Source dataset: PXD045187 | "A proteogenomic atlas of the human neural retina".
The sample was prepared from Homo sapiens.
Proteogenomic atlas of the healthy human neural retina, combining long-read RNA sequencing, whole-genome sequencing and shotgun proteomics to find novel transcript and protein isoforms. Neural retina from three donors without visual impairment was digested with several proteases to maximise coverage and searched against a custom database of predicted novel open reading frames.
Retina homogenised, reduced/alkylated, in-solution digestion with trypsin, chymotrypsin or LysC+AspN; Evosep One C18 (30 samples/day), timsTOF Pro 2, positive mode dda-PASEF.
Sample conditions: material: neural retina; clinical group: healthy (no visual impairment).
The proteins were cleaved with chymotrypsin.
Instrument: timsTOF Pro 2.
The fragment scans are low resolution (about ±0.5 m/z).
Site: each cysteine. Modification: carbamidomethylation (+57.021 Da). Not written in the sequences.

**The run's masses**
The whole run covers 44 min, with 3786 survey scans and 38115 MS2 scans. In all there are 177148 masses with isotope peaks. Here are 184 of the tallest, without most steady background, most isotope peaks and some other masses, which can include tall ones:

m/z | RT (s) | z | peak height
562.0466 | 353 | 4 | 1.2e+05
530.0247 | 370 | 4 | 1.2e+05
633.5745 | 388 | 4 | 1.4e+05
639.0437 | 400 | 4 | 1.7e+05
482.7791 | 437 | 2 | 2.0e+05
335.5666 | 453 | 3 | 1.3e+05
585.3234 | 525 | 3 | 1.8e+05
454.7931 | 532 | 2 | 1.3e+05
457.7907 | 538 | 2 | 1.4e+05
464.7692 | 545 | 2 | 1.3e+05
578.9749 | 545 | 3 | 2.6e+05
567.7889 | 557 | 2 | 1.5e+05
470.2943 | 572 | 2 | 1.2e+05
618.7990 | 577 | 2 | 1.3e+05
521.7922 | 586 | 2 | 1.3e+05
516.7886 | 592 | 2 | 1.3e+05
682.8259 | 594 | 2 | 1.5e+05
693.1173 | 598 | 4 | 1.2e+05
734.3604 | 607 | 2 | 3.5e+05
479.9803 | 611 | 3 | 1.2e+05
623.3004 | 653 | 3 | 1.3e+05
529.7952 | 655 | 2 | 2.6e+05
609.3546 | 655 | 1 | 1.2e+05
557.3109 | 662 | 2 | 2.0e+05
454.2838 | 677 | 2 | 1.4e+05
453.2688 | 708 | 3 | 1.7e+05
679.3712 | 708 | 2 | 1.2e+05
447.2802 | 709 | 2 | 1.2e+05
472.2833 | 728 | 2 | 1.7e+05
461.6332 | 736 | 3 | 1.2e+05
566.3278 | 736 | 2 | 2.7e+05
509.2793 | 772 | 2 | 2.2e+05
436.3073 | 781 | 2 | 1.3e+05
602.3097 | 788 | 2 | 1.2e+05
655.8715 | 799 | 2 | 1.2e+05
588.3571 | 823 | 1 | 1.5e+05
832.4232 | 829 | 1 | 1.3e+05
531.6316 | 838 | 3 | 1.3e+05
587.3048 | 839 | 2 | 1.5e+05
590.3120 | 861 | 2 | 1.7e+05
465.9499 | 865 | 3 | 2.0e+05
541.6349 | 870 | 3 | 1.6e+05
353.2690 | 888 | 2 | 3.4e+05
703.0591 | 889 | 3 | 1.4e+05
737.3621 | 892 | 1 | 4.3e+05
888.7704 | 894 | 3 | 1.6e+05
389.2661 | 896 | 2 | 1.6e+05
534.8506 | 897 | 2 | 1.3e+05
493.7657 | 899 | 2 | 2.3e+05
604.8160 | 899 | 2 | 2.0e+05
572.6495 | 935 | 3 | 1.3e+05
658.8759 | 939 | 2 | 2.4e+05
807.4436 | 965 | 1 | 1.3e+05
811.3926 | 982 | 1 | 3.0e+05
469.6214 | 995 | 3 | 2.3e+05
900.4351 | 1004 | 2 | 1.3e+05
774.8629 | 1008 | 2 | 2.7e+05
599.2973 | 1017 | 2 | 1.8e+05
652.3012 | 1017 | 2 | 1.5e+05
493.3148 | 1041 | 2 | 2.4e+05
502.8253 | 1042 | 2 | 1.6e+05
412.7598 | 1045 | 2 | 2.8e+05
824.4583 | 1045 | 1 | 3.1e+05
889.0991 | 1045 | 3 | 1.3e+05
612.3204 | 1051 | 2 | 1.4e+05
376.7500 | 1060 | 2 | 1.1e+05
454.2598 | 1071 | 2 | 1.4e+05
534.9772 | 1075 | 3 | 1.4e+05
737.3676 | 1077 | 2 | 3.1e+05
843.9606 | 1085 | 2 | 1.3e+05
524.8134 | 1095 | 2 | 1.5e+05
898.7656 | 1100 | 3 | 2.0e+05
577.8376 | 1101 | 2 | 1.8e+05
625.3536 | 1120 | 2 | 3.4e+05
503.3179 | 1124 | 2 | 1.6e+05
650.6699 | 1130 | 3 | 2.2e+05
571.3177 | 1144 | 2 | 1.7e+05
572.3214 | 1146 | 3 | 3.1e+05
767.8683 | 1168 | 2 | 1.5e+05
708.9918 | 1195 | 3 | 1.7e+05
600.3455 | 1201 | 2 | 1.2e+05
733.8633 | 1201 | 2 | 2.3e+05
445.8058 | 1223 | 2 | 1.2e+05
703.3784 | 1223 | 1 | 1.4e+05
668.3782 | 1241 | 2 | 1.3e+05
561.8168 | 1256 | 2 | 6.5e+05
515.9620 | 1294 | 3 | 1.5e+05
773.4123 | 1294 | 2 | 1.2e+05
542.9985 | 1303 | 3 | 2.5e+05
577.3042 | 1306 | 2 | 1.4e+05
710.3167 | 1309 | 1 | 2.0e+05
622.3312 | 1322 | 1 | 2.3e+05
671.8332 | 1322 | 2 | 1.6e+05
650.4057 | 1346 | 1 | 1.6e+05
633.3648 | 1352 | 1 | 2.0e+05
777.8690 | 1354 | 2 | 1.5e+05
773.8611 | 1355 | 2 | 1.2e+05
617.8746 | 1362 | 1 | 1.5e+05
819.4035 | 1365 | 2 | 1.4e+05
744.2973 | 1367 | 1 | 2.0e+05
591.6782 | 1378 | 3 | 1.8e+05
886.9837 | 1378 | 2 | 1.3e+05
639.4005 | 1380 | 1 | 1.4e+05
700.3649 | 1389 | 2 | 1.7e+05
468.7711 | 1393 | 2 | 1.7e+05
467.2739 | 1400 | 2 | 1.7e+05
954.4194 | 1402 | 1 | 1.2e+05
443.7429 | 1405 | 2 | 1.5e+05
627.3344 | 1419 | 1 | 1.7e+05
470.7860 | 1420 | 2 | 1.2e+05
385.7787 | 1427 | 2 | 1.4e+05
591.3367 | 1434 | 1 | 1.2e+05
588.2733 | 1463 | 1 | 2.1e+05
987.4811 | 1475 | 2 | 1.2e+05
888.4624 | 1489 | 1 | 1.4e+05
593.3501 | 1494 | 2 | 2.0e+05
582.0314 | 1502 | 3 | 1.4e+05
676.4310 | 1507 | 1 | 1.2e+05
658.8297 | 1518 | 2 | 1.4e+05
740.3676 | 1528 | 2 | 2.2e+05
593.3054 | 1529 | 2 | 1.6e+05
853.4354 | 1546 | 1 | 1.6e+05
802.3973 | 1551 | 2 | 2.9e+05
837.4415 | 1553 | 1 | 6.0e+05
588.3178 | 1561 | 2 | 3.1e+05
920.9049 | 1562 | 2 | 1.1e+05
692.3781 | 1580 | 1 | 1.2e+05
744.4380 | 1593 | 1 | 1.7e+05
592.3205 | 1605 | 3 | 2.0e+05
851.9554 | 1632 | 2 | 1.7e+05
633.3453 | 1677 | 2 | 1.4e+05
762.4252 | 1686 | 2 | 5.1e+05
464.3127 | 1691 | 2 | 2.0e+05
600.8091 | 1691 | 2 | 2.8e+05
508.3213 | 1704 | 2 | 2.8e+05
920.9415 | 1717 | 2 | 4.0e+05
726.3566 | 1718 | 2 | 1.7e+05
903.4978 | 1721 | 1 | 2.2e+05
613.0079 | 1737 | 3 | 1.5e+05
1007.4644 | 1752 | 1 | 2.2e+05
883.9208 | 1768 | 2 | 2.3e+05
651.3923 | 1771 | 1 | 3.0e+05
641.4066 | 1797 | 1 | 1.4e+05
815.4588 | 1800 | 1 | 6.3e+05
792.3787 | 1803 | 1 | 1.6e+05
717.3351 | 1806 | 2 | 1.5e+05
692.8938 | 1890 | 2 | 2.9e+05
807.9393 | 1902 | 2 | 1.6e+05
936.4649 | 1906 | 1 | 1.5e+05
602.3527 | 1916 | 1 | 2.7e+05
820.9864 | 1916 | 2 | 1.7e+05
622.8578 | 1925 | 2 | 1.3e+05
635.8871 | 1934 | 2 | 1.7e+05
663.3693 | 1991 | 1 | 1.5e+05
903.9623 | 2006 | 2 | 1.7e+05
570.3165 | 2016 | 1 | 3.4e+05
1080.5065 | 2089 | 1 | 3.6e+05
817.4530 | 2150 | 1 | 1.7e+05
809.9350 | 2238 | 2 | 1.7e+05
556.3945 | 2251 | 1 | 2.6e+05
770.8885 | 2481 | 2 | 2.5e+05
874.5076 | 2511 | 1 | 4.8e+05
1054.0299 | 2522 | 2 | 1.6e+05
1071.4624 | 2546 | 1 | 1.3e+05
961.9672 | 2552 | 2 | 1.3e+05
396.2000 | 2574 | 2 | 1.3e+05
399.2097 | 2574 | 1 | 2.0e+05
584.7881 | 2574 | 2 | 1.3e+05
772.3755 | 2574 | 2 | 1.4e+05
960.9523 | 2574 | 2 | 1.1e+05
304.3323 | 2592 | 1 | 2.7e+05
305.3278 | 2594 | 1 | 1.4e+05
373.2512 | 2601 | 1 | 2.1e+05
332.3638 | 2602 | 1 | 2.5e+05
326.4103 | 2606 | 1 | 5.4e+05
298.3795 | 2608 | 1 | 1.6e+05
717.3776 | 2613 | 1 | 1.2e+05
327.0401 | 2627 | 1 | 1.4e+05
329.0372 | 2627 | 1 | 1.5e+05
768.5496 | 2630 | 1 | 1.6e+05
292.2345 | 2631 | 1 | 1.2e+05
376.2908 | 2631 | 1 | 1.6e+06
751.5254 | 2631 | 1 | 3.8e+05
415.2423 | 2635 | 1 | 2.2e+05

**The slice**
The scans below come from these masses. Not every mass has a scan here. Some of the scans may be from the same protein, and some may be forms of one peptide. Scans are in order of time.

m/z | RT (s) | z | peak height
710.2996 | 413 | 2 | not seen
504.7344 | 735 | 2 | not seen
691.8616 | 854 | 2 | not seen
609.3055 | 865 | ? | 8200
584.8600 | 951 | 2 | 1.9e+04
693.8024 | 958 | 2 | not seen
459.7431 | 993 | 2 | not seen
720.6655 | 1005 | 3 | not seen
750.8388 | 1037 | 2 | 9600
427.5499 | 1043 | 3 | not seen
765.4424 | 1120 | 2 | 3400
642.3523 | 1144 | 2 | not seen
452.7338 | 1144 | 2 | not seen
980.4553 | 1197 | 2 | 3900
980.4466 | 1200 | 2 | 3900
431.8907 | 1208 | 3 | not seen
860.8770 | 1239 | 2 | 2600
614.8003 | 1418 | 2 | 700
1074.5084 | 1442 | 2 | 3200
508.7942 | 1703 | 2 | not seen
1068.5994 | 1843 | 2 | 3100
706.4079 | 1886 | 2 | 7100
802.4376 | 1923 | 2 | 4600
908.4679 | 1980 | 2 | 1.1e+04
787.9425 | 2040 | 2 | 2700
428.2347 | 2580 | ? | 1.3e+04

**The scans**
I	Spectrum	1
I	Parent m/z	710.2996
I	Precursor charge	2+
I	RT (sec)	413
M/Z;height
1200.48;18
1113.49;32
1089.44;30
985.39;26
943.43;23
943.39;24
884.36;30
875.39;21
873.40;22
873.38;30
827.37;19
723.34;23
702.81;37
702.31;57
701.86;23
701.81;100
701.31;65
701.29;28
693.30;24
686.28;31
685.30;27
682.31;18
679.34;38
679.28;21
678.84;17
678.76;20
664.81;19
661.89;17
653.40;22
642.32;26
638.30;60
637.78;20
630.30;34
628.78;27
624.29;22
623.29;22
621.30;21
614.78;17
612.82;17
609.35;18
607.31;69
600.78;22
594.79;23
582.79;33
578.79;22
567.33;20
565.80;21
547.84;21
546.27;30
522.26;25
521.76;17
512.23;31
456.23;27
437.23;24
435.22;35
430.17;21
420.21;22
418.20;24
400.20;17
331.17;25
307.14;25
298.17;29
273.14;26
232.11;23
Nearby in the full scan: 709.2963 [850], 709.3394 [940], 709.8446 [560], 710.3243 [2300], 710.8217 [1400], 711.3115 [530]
Annotated peaks: 307.14 = y2, 435.22 = y3, 607.31 = y5, 873.38 = y7, 437.23 = y7^2, 1089.44 = y9, 594.79 = y10^2, 630.30 = y11^2, 232.11 = b2, 331.17 = b3, 418.20 = b4, 884.36 = b8, 985.39 = b9, 1113.49 = b10, 400.20 = b4-H2O, 701.31 = parent-H2O^2
Possible sequences:
* CAVSEHEATKCQ	99%

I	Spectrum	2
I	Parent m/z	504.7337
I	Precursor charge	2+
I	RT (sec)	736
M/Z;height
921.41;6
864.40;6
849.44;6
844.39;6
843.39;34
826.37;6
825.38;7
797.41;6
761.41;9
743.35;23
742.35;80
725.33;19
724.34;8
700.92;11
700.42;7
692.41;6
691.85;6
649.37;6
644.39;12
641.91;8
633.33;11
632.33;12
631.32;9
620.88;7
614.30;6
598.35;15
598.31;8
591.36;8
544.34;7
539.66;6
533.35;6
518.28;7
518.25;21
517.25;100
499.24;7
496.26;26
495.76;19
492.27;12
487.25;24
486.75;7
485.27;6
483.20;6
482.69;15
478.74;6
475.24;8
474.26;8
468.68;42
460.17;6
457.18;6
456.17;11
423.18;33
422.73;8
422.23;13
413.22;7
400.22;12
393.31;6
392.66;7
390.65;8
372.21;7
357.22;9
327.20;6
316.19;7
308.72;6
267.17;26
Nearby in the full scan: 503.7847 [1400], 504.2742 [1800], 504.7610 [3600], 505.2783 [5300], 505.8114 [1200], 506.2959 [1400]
Annotated peaks: 267.17 = y2, 492.27 = y4, 864.40 = y7, 517.25 = b5, 614.30 = b6, 742.35 = b7, 843.39 = b8, 422.23 = b8^2, 474.26 = y4-H2O, 499.24 = b5-H2O, 724.34 = b7-H2O, 725.33 = b7-NH3, 825.38 = b8-H2O, 495.76 = parent-H2O^2, 518.25 = b5 isotope, 743.35 = b7 isotope, 844.39 = b8 isotope
Possible sequences:
* GSKEDPQTF	99%

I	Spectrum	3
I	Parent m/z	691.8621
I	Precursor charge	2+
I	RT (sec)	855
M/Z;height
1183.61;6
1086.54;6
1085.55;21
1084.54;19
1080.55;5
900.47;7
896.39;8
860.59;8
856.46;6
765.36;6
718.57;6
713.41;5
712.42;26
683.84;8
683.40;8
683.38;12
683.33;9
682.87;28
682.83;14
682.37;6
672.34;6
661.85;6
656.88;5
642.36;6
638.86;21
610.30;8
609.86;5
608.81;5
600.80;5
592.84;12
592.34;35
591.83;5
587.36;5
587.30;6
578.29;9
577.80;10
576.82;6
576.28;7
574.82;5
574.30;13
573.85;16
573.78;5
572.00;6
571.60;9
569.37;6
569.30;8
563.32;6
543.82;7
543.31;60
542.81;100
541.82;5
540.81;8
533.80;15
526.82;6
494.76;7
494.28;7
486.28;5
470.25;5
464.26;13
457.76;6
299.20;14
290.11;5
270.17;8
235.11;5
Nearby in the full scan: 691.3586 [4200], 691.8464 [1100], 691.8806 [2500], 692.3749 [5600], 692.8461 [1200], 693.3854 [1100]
Annotated peaks: 464.26 = y4, 563.32 = y5, 900.47 = y8, 494.28 = y9^2, 1084.54 = y10, 542.81 = y10^2, 1183.61 = y11, 592.34 = y11^2, 299.20 = b3, 573.85 = b11^2, 533.80 = y10-H2O^2, 682.87 = parent-H2O^2
Possible sequences:
* AQVPSHTVVARSM	99%

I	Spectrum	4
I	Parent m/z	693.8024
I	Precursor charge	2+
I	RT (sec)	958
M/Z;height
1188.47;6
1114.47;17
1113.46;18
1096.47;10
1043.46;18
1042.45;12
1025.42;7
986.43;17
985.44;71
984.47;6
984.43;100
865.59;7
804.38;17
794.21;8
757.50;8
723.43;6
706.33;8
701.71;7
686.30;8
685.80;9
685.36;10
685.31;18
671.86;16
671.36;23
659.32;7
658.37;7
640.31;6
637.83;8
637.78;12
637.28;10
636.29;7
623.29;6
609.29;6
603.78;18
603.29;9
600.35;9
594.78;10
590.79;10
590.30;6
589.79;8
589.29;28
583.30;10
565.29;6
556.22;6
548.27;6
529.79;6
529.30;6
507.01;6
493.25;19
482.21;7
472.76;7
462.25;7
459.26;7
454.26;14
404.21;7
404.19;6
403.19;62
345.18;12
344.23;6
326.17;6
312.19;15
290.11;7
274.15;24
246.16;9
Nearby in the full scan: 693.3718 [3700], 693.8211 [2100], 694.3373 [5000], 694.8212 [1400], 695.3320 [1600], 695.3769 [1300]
Annotated peaks: 345.18 = y2, 984.43 = y8, 1113.46 = y9, 637.28 = y10^2, 274.15 = b2, 403.19 = b3, 1042.45 = b9, 603.29 = b10^2, 1096.47 = y9-NH3, 482.21 = b4-H2O, 1025.42 = b9-NH3, 1188.47 = b10-NH3, 246.16 = a2, 404.19 = b3 isotope
Possible sequences:
* LCEPNNKEGYY	99%

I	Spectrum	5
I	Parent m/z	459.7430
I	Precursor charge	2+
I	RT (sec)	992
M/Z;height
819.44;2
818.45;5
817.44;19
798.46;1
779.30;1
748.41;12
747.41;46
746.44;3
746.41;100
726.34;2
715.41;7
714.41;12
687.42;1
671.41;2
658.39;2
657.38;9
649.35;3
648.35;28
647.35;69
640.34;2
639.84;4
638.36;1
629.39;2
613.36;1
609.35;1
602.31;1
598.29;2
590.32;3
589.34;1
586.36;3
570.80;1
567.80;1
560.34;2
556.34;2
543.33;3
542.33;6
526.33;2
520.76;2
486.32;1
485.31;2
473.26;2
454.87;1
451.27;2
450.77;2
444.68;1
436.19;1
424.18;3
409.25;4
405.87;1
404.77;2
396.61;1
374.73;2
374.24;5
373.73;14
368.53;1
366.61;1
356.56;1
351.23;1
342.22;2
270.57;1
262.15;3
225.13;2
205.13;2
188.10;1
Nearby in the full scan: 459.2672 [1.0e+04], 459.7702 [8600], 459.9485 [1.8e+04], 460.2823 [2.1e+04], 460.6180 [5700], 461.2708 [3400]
Annotated peaks: 205.13 = y1, 262.15 = y2, 590.32 = y5, 647.35 = y6, 746.41 = y7, 373.73 = y7^2, 817.44 = y8, 409.25 = y8^2, 485.31 = b5, 586.36 = b6, 657.38 = b7, 714.41 = b8, 450.77 = parent-H2O^2, 648.35 = y6 isotope, 658.39 = b7 isotope, 715.41 = b8 isotope, 818.45 = y8 isotope
Possible sequences:
* TAVGRTAGW	99%

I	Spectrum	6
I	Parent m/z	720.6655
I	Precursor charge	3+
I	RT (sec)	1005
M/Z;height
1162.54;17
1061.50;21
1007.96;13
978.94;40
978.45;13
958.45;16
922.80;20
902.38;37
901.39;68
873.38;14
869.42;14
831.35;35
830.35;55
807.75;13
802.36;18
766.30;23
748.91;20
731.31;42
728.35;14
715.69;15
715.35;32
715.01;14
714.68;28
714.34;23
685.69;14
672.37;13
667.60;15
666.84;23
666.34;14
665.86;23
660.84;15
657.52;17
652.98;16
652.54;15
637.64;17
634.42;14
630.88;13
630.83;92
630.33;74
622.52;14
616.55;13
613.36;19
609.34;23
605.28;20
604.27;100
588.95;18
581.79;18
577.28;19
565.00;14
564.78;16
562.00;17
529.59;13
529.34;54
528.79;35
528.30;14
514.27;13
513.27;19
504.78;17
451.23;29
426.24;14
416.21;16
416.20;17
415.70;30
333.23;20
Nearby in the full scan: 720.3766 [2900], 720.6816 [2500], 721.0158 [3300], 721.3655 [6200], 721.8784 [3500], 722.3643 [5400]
Annotated peaks: 333.23 = y2, 529.34 = y4, 1061.50 = y8, 1162.54 = y9, 581.79 = y9^2, 630.33 = y10^2, 665.86 = y11^2, 604.27 = b5, 830.35 = b7, 415.70 = b7^2, 901.39 = b8, 451.23 = b8^2, 672.37 = b12^2, 978.94 = b17^2, 426.24 = b4-H2O, 802.36 = a7, 873.38 = a8, 657.52 = y5 or y11-NH3^2, 714.68 = parent-H2O^3, 605.28 = b5 isotope, 831.35 = b7 isotope, 902.38 = b8 isotope
Possible sequences:
* REGTCPEAPTDECKPVKW	99%

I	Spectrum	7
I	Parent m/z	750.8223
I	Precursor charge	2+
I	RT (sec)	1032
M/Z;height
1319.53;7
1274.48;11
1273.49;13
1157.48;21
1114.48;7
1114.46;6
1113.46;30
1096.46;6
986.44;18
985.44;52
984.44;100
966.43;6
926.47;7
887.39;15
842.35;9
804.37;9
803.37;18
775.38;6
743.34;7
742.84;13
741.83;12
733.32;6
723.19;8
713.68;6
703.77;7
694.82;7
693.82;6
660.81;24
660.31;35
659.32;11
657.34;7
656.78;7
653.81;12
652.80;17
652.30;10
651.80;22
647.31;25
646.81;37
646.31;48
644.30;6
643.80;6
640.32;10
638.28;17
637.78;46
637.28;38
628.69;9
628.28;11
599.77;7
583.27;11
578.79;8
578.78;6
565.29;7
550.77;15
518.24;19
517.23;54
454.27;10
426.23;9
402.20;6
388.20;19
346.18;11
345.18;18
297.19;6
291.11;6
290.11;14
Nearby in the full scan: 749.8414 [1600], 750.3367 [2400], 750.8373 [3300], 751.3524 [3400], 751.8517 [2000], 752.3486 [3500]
Relative to scan 4, this peptide measures about 114.04 Da heavier. Shared peaks include that scan's y2, y8, y9 and y10^2. Moved by the same mass, divided by the ion's charge: that scan's b2 to 388.20 (b3 here), b3 to 517.23 (b4 here), b10^2 to 660.31 (b11^2 here).
Annotated peaks: 345.18 = y2, 402.20 = y3, 659.32 = y5, 887.39 = y7, 984.44 = y8, 1113.46 = y9, 1273.49 = y10, 637.28 = y10^2, 693.82 = y11^2, 388.20 = b3, 517.23 = b4, 842.35 = b7, 578.79 = b10^2, 1319.53 = b11, 660.31 = b11^2, 966.43 = y8-H2O, 1096.46 = y9-NH3, 628.28 = y10-H2O^2, 741.83 = parent-H2O^2, 518.24 = b4 isotope, 985.44 = y8 isotope, 1114.46 = y9 isotope, 1274.48 = y10 isotope
Possible sequences:
* NLCEPNNKEGYY	99%

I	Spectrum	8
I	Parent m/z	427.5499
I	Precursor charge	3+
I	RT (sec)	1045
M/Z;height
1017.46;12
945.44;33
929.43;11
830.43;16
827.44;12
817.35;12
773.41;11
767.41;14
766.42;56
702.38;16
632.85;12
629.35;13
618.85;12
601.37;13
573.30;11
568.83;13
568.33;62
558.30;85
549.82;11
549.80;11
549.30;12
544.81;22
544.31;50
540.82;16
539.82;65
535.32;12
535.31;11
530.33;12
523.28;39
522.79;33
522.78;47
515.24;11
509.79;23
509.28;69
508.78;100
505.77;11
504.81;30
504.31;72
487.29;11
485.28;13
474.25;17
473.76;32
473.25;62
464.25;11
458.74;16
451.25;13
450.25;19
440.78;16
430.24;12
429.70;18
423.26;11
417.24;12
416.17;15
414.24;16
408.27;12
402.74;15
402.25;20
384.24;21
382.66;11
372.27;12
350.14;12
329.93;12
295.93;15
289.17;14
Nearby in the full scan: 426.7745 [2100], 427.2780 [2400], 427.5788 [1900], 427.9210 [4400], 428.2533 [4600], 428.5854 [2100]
Annotated peaks: 289.17 = b2, 402.25 = b3, 530.33 = b4, 702.38 = b6, 773.41 = b7, 830.43 = b8, 945.44 = b9, 473.25 = b9^2, 522.78 = b10^2, 558.30 = b11^2, 384.24 = b3-H2O
Possible sequences:
* KCLKDGAGDVAF	75%
* RPYLGDQDVAF	10%
Different peptides fit this precursor.

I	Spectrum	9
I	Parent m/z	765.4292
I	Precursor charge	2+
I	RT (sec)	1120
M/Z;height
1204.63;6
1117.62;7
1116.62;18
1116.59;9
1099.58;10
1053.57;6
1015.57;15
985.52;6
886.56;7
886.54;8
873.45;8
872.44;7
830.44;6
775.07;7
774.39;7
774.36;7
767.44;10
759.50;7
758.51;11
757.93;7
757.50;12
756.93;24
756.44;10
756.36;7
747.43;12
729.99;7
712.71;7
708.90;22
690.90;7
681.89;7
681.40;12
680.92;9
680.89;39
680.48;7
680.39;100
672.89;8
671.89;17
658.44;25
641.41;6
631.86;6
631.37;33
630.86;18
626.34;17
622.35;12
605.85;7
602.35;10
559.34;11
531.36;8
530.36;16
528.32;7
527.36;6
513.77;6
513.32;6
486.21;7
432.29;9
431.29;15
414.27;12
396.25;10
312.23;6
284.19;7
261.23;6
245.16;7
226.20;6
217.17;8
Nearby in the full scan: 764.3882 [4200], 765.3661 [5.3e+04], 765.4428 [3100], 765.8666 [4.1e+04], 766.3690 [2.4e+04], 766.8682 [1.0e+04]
Annotated peaks: 431.29 = y4, 530.36 = y5, 658.44 = y6, 757.50 = y7, 886.54 = y8, 1015.57 = y9, 1116.62 = y10, 602.35 = y11^2, 630.86 = y12^2, 680.39 = y13^2, 729.99 = y14^2, 414.27 = b5, 872.44 = b9, 1099.58 = b11, 513.32 = y5-NH3, 641.41 = y6-NH3, 396.25 = b5-H2O, 626.34 = b7-H2O, 756.44 = parent-H2O^2, 531.36 = y5 isotope, 1117.62 = y10 isotope
Possible sequences:
* AVVGSTEEVKVGNKL	99%

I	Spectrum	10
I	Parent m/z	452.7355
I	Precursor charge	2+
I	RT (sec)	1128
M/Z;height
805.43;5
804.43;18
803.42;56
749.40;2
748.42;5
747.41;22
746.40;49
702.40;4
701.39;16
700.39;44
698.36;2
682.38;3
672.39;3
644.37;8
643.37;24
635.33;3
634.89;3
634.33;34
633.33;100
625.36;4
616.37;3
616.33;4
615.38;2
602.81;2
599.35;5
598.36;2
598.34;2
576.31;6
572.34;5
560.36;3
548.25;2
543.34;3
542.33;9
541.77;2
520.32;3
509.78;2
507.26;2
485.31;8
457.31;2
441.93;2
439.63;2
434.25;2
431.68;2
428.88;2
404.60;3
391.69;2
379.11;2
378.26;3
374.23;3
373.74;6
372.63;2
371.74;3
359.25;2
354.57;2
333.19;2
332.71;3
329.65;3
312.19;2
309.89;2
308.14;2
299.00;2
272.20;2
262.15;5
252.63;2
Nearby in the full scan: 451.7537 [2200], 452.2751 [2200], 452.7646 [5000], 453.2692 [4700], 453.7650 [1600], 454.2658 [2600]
Annotated peaks: 262.15 = y2, 333.19 = y3, 576.31 = y5, 633.33 = y6, 746.40 = y7, 373.74 = y7^2, 803.42 = y8, 485.31 = b5, 572.34 = b6, 643.37 = b7, 700.39 = b8, 616.33 = y6-NH3, 625.36 = b7-H2O, 682.38 = b8-H2O, 457.31 = a5, 672.39 = a8, 634.33 = y6 isotope, 644.37 = b7 isotope, 701.39 = b8 isotope, 747.41 = y7 isotope, 804.43 = y8 isotope
Possible sequences:
* TGLGRSAGW	99%

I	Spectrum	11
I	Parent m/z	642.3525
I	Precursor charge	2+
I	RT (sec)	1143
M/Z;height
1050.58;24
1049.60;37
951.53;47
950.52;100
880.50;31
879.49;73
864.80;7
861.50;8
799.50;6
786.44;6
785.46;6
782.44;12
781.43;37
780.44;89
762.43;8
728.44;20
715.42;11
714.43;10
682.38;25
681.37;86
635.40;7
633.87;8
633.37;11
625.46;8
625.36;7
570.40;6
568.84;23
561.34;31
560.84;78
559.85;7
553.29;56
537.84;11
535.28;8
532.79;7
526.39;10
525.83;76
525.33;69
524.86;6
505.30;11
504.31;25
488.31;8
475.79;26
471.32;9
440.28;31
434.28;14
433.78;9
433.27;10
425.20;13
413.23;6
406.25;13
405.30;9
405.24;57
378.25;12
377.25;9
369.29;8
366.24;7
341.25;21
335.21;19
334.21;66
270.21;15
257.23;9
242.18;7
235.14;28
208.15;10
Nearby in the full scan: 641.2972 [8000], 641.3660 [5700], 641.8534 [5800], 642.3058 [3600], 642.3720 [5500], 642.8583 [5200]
Annotated peaks: 425.20 = y4, 553.29 = y5, 681.37 = y6, 341.25 = y6^2, 780.44 = y7, 879.49 = y8, 440.28 = y8^2, 950.52 = y9, 475.79 = y9^2, 1049.60 = y10, 525.33 = y10^2, 560.84 = y11^2, 235.14 = b2, 334.21 = b3, 405.24 = b4, 504.31 = b5, 366.24 = b7^2, 559.85 = b11^2, 535.28 = y5-H2O, 762.43 = y7-H2O, 861.50 = y8-H2O, 714.43 = b7-NH3, 377.25 = a4, 633.37 = parent-H2O^2, 505.30 = b5 isotope, 682.38 = y6 isotope, 781.43 = y7 isotope, 880.50 = y8 isotope, 951.53 = y9 isotope, 1050.58 = y10 isotope
Possible sequences:
* YAVAVVKKDSGF	99%

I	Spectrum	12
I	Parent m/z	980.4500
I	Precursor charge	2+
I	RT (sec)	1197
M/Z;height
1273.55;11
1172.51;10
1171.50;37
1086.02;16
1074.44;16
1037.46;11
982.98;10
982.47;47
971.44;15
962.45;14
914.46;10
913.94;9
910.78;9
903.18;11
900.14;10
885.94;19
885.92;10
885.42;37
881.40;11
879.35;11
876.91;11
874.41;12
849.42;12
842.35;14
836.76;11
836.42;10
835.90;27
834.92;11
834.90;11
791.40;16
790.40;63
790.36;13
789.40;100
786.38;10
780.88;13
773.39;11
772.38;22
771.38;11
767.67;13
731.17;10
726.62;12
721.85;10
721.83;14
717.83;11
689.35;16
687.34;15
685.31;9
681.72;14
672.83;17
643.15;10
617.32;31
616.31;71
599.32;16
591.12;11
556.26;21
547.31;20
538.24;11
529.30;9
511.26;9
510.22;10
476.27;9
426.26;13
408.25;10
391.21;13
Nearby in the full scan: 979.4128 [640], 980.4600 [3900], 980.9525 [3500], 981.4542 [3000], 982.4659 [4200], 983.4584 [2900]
Annotated peaks: 391.21 = y4, 616.31 = y6, 687.34 = y7, 1074.44 = y11, 1171.50 = y12, 476.27 = b4, 547.31 = b5, 789.40 = b7, 1273.55 = b12, 599.32 = y6-NH3, 529.30 = b5-H2O, 771.38 = b7-H2O, 772.38 = b7-NH3, 971.44 = parent-H2O^2, 617.32 = y6 isotope, 773.39 = b7-NH3 isotope, 790.36 = b7 isotope, 1172.51 = y12 isotope
Possible sequences:
* FIQSANQPSDGQAPQVTGD	90%

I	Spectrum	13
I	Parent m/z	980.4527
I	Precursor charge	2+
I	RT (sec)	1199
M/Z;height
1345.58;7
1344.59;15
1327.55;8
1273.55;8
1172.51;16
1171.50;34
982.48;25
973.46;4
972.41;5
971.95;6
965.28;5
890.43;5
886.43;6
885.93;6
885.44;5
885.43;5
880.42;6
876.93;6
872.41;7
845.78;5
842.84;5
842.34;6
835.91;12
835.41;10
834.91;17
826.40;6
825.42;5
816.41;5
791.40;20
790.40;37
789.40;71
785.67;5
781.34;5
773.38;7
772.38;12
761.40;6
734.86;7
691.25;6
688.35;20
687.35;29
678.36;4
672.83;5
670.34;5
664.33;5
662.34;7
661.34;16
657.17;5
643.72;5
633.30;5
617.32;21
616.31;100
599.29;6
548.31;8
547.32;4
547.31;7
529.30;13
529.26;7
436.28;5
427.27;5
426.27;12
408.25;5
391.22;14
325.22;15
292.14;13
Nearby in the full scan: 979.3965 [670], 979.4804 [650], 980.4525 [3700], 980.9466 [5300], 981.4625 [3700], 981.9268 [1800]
Same precursor as scan 12 and at about the same time. Shared peaks include scan 12's b5, b7, b12, y4, y6, y7 and y12.
Annotated peaks: 292.14 = y3, 391.22 = y4, 616.31 = y6, 687.35 = y7, 872.41 = y9, 1171.50 = y12, 547.31 = b5, 661.34 = b6, 789.40 = b7, 886.43 = b8, 973.46 = b9, 1273.55 = b12, 1344.59 = b13, 599.29 = y6-NH3, 670.34 = y7-NH3, 529.30 = b5-H2O, 772.38 = b7-NH3, 1327.55 = b13-NH3, 633.30 = a6, 761.40 = a7, 617.32 = y6 isotope, 662.34 = b6 isotope, 773.38 = b7-NH3 isotope, 790.40 = b7 isotope, 1172.51 = y12 isotope, 1345.58 = b13 isotope
Possible sequences:
* FIQSANQPSDGQAPQVTGD	99%

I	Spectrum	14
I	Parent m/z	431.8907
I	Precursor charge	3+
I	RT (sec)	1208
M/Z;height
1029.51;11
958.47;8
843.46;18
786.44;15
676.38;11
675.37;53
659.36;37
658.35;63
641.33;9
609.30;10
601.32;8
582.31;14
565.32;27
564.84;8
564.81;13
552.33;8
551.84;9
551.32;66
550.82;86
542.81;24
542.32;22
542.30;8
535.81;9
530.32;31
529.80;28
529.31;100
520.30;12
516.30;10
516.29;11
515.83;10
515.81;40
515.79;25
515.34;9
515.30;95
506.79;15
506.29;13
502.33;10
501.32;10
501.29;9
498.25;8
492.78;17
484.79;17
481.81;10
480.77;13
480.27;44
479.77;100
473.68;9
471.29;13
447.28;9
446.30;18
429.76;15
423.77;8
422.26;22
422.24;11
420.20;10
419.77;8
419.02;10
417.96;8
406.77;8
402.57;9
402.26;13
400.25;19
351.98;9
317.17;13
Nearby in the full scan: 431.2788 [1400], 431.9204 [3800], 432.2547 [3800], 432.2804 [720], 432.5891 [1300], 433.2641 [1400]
Annotated peaks: 317.17 = b2, 658.35 = b5, 786.44 = b6, 843.46 = b7, 422.26 = b7^2, 958.47 = b8, 479.77 = b8^2, 564.81 = b10^2, 402.26 = a3, 501.32 = a4, 529.31 = b4 or b9^2
Possible sequences:
* RCLVEKGDVAF	98%

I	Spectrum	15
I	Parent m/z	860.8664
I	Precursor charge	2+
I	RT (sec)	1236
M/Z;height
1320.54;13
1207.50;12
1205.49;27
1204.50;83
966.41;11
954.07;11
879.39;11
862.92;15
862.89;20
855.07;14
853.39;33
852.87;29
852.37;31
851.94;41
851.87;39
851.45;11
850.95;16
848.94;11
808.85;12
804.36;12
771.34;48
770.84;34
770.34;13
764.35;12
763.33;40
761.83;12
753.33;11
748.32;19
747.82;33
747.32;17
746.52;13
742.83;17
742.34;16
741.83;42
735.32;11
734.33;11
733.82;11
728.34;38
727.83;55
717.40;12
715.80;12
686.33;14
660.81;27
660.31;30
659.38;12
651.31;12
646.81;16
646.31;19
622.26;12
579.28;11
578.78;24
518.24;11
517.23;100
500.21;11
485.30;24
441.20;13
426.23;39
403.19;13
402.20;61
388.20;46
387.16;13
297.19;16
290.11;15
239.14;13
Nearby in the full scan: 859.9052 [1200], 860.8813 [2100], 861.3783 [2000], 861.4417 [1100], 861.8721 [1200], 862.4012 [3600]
Against scan 7, the neutral mass is about 220.09 Da heavier. Recurring here: scan 7's b3, b4, b10^2 and b11^2. Shifted by that mass, divided by the ion's charge: that scan's y3 to 622.26 (y5 here), y5 to 879.39 (y7 here), y8 to 1204.50 (y10 here), y10^2 to 747.32 (y12^2 here).
Annotated peaks: 239.14 = y2, 402.20 = y3, 622.26 = y5, 879.39 = y7, 1204.50 = y10, 747.32 = y12^2, 388.20 = b3, 517.23 = b4, 728.34 = b6, 578.78 = b10^2, 660.31 = b11^2, 741.83 = b12^2, 770.34 = b13^2, 734.33 = y6-NH3, 500.21 = b4-NH3, 851.94 = parent-H2O^2, 403.19 = y3 isotope, 518.24 = b4 isotope, 1205.49 = y10 isotope
Possible sequences:
* NLCEPNNKEGYYGY	99%

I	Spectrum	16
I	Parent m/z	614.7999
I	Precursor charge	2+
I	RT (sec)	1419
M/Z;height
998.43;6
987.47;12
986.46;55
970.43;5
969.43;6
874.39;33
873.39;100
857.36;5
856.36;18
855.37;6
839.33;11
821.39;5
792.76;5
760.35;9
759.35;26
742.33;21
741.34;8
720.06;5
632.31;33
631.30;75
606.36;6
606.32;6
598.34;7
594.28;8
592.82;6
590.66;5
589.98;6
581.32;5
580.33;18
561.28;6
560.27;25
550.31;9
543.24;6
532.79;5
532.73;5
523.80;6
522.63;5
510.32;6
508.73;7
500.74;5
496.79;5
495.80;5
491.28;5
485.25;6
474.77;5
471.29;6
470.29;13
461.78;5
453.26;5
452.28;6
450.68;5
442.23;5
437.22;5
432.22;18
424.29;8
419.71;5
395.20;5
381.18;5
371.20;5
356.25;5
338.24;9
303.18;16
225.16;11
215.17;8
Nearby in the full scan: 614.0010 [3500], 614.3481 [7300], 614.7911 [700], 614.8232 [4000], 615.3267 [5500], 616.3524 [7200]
Annotated peaks: 303.18 = y2, 432.22 = y3, 560.27 = y4, 631.30 = y5, 759.35 = y6, 873.39 = y7, 437.22 = y7^2, 986.46 = y8, 550.31 = y9^2, 356.25 = b3, 470.29 = b4, 598.34 = b5, 543.24 = y4-NH3, 741.34 = y6-H2O, 742.33 = y6-NH3, 855.37 = y7-H2O, 856.36 = y7-NH3, 969.43 = y8-NH3, 225.16 = b2-H2O, 338.24 = b3-H2O, 452.28 = b4-H2O, 580.33 = b5-H2O, 215.17 = a2, 442.23 = a4, 561.28 = y4 isotope, 632.31 = y5 isotope, 760.35 = y6 isotope, 857.36 = y7-NH3 isotope, 874.39 = y7 isotope, 970.43 = y8-NH3 isotope, 987.47 = y8 isotope
Possible sequences:
* ELLNQAQEHF	99%

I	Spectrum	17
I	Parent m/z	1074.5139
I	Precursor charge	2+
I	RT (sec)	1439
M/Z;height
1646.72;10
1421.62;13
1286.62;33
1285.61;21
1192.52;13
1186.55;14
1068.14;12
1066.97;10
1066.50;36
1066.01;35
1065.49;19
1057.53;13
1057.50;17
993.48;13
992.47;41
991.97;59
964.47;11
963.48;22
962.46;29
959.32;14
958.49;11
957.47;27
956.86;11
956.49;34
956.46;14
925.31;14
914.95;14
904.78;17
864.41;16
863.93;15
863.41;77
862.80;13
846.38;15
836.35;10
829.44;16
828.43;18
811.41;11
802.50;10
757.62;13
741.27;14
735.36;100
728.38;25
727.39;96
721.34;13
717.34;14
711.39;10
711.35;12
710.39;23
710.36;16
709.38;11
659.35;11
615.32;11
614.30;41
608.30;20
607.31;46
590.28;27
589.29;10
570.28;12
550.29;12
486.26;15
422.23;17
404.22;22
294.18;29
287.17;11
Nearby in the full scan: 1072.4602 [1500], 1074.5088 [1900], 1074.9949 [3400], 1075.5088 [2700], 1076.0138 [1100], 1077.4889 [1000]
Annotated peaks: 294.18 = y2, 422.23 = y3, 550.29 = y4, 607.31 = y5, 735.36 = y6, 863.41 = y7, 962.46 = y8, 1192.52 = y10, 1421.62 = y12, 287.17 = b3, 486.26 = b5, 614.30 = b6, 727.39 = b7, 828.43 = b8, 956.49 = b9, 1057.50 = b10, 1186.55 = b11, 1285.61 = b12, 404.22 = y3-H2O, 589.29 = y5-H2O, 590.28 = y5-NH3, 717.34 = y6-H2O, 846.38 = y7-NH3, 709.38 = b7-H2O, 710.39 = b7-NH3, 811.41 = b8-NH3, 1066.01 = parent-H2O^2, 1066.50 = parent-NH3^2, 608.30 = y5 isotope, 615.32 = b6 isotope, 711.35 = b7-NH3 isotope, 728.38 = b7 isotope, 963.48 = y8 isotope
Possible sequences:
* ATNAQQITQTEVQQGQQQF	99%

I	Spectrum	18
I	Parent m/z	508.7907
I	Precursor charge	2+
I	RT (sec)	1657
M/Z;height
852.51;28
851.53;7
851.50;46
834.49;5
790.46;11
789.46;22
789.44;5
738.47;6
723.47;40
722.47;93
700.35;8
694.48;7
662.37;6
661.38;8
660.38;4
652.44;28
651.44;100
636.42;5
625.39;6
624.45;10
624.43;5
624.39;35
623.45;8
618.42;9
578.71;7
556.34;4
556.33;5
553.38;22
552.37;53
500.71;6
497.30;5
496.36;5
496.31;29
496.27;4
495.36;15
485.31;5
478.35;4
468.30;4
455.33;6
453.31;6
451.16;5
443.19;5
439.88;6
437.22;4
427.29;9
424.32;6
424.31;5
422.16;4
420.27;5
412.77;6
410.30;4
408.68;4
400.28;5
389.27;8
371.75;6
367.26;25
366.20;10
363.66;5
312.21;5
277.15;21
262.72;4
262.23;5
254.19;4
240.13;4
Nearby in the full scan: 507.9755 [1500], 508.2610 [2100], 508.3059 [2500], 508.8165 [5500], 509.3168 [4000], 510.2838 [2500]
Annotated peaks: 366.20 = y3, 661.38 = y6, 789.46 = y7, 453.31 = b4, 552.37 = b5, 651.44 = b6, 722.47 = b7, 851.50 = b8, 277.15 = y2-H2O, 834.49 = b8-NH3, 623.45 = a6, 694.48 = a7, 553.38 = b5 isotope, 652.44 = b6 isotope, 723.47 = b7 isotope, 790.46 = y7 isotope
Possible sequences:
* NLKPVVAEF	99%

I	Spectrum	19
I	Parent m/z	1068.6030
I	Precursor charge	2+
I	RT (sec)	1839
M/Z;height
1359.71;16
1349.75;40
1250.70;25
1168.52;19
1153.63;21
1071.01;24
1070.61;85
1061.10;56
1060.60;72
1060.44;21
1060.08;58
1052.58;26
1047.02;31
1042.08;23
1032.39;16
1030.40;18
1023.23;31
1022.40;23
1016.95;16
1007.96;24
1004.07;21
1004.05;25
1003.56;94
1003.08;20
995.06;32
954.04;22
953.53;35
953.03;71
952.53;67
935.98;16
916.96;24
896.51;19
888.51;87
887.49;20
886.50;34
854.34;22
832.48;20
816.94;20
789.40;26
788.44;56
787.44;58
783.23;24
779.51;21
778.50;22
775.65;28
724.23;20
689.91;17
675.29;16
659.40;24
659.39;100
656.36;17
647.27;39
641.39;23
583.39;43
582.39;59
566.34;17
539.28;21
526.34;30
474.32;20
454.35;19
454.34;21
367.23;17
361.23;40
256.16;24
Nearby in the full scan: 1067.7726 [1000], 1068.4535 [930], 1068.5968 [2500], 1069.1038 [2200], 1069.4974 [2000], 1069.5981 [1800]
Annotated peaks: 361.23 = y3, 474.32 = y4, 659.39 = y6, 787.44 = y7, 886.50 = y8, 454.34 = b4, 582.39 = b5, 778.50 = b7, 1250.70 = b12, 1349.75 = b13, 888.51 = b17^2, 952.53 = b18^2, 641.39 = y6-H2O, 1003.08 = b19^2 or y19-H2O^2, 1060.08 = parent-H2O^2, 887.49 = y8 isotope
Possible sequences:
* IRLAQPVSGTQVVQGQIQTL	99%

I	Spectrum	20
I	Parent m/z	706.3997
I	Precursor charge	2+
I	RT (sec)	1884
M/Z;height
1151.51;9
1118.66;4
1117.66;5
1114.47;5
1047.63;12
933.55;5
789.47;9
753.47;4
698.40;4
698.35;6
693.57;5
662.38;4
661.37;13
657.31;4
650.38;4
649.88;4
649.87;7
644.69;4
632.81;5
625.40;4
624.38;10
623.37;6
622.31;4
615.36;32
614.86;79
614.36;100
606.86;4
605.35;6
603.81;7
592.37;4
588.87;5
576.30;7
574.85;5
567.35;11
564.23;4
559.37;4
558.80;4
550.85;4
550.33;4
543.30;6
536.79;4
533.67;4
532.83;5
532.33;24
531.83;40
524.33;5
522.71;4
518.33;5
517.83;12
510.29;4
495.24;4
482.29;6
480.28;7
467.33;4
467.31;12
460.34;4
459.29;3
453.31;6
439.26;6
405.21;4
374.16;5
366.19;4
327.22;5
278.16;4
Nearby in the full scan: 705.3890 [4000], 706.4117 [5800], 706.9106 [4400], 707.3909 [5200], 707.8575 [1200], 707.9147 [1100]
Relative to scan 18, the neutral mass is about 395.22 Da heavier. The peaks in common include that scan's y3, y6 and y7. Shifted by that mass: that scan's b7 to 1117.66 (b11 here).
Annotated peaks: 366.19 = y3, 564.23 = y5, 661.37 = y6, 789.47 = y7, 614.36 = y11^2, 510.29 = b5, 623.37 = b6, 1117.66 = b11, 482.29 = a5, 662.38 = y6 isotope, 1118.66 = b11 isotope
Possible sequences:
* LAPNNLKPVVAEF	99%

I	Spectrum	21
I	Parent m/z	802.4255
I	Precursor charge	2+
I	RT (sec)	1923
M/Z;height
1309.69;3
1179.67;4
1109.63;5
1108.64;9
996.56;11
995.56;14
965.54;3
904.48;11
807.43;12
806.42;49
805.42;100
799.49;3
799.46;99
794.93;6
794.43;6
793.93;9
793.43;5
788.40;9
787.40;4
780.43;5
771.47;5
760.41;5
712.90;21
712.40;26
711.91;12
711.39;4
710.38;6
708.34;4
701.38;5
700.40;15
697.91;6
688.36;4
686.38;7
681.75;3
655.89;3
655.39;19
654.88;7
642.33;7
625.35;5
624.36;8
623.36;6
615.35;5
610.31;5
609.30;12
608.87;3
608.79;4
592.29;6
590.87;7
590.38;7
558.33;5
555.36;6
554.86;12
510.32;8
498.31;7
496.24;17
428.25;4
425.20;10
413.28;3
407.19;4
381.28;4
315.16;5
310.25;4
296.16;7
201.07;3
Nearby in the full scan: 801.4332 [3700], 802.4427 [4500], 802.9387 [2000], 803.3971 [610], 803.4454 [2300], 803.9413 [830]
Annotated peaks: 296.16 = y2, 425.20 = y3, 496.24 = y4, 609.30 = y5, 708.34 = y6, 805.42 = y7, 904.48 = y8, 710.38 = y13^2, 700.40 = b7, 799.46 = b8, 995.56 = b10, 1108.64 = b11, 554.86 = b11^2, 1179.67 = b12, 711.91 = b14^2, 407.19 = y3-H2O, 592.29 = y5-NH3, 787.40 = y7-H2O, 788.40 = y7-NH3, 771.47 = a8, 793.43 = parent-H2O^2, 610.31 = y5 isotope, 701.38 = b7 isotope, 806.42 = y7 isotope, 1109.63 = b11 isotope
Possible sequences:
* IAGKCGLVPVLAENY	99%

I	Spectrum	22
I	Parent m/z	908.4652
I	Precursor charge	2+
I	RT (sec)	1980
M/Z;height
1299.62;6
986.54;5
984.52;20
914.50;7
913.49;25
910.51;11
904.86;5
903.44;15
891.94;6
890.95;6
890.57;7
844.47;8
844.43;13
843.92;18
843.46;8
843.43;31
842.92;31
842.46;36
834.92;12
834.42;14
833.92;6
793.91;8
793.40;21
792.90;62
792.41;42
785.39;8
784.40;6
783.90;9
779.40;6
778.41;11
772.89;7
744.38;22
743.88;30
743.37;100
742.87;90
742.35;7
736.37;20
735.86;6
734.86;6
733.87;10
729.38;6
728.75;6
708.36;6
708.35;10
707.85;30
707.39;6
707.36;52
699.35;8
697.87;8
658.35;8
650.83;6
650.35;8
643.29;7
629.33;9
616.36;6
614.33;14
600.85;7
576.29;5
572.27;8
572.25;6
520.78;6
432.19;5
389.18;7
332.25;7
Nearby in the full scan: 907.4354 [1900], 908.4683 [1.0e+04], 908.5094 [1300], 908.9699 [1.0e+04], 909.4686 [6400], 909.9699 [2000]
Annotated peaks: 332.25 = y3, 903.44 = y9, 389.18 = b3, 658.35 = b5, 729.38 = b6, 842.46 = b7, 913.49 = b8, 984.52 = b9, 614.33 = b11^2, 707.36 = b13^2, 742.87 = b14^2, 792.41 = b15^2, 572.27 = y6-NH3, 842.92 = b16^2 or y16-H2O^2, 914.50 = b8 isotope
Possible sequences:
* LDCIRAIAANEADAVTL	99%

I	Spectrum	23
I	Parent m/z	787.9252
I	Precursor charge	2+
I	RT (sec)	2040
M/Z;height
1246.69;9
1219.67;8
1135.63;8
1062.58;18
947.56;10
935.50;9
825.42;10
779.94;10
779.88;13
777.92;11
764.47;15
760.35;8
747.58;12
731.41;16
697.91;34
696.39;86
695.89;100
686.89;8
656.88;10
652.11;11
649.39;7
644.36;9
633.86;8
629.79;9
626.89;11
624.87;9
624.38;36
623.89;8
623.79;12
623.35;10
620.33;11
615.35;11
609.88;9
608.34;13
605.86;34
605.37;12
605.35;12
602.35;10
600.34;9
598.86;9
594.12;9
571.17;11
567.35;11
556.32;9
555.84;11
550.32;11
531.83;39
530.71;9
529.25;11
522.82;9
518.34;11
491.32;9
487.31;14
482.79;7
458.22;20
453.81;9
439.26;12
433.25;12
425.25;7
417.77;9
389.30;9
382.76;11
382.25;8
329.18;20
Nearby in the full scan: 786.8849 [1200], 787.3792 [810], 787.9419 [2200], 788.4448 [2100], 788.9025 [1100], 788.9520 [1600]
Compared with scan 20, the neutral mass is about 163.05 Da heavier. Recurring here: that scan's b6. Shifted by that mass, divided by the ion's charge: that scan's y3 to 529.25 (y4 here), y11^2 to 695.89 (y12^2 here).
Annotated peaks: 329.18 = y2, 458.22 = y3, 529.25 = y4, 695.89 = y12^2, 731.41 = y13^2, 623.35 = b6, 425.25 = b8^2, 947.56 = b9, 1246.69 = b12, 935.50 = y8-NH3, 605.35 = b6-H2O
Possible sequences:
* LAPNNLKPVVAEFY	90%

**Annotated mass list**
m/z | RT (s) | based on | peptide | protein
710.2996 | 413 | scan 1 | CAVSEHEATKCQ | TF
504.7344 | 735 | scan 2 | GSKEDPQTF | TF
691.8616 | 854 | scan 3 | AQVPSHTVVARSM | TF
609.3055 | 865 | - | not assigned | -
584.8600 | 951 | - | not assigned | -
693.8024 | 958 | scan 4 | LCEPNNKEGYY | TF
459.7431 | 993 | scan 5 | TAVGRTAGW | TF
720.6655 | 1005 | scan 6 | REGTCPEAPTDECKPVKW | TF
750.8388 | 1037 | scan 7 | NLCEPNNKEGYY | TF
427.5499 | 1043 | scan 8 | KCLKDGAGDVAF (uncertain) | TF, if the peptide is right
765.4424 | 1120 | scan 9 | AVVGSTEEVKVGNKL | SEPTIN8
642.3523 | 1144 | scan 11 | YAVAVVKKDSGF | TF
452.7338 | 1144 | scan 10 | TGLGRSAGW | TF
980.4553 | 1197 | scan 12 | FIQSANQPSDGQAPQVTGD | NFYC
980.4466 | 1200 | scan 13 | FIQSANQPSDGQAPQVTGD | NFYC
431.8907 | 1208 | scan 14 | RCLVEKGDVAF | TF
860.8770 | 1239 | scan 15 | NLCEPNNKEGYYGY | TF
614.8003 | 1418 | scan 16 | ELLNQAQEHF | TF
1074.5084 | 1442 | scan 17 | ATNAQQITQTEVQQGQQQF | a variant or close relative of NFYC
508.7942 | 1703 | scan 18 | NLKPVVAEF | TF
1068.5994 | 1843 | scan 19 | IRLAQPVSGTQVVQGQIQTL | NFYC
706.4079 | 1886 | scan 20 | LAPNNLKPVVAEF | TF
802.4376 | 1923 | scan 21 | IAGKCGLVPVLAENY | TF
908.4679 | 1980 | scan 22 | LDCIRAIAANEADAVTL | TF
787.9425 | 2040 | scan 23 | LAPNNLKPVVAEFY | TF
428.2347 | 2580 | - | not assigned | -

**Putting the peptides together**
- Scans 1, 2, 3, 4, 5, 6, 7, 10, 11, 14, 15, 16, 18, 20, 21, 22 and 23: 17 peptides of Serotransferrin (TF, P02787). These scans cover residues 28-39, 65-81, 91-113, 115-126, 139-147, 263-275, 284-293, 346-363, 417-431, 471-479, 523-536 and 541-551 of its 698 residues. Scan 8 may belong here too.
- Scans 12, 13, 17 and 19: 3 peptides of Nuclear transcription factor Y subunit gamma (NFYC, Q13952) or of its close relatives.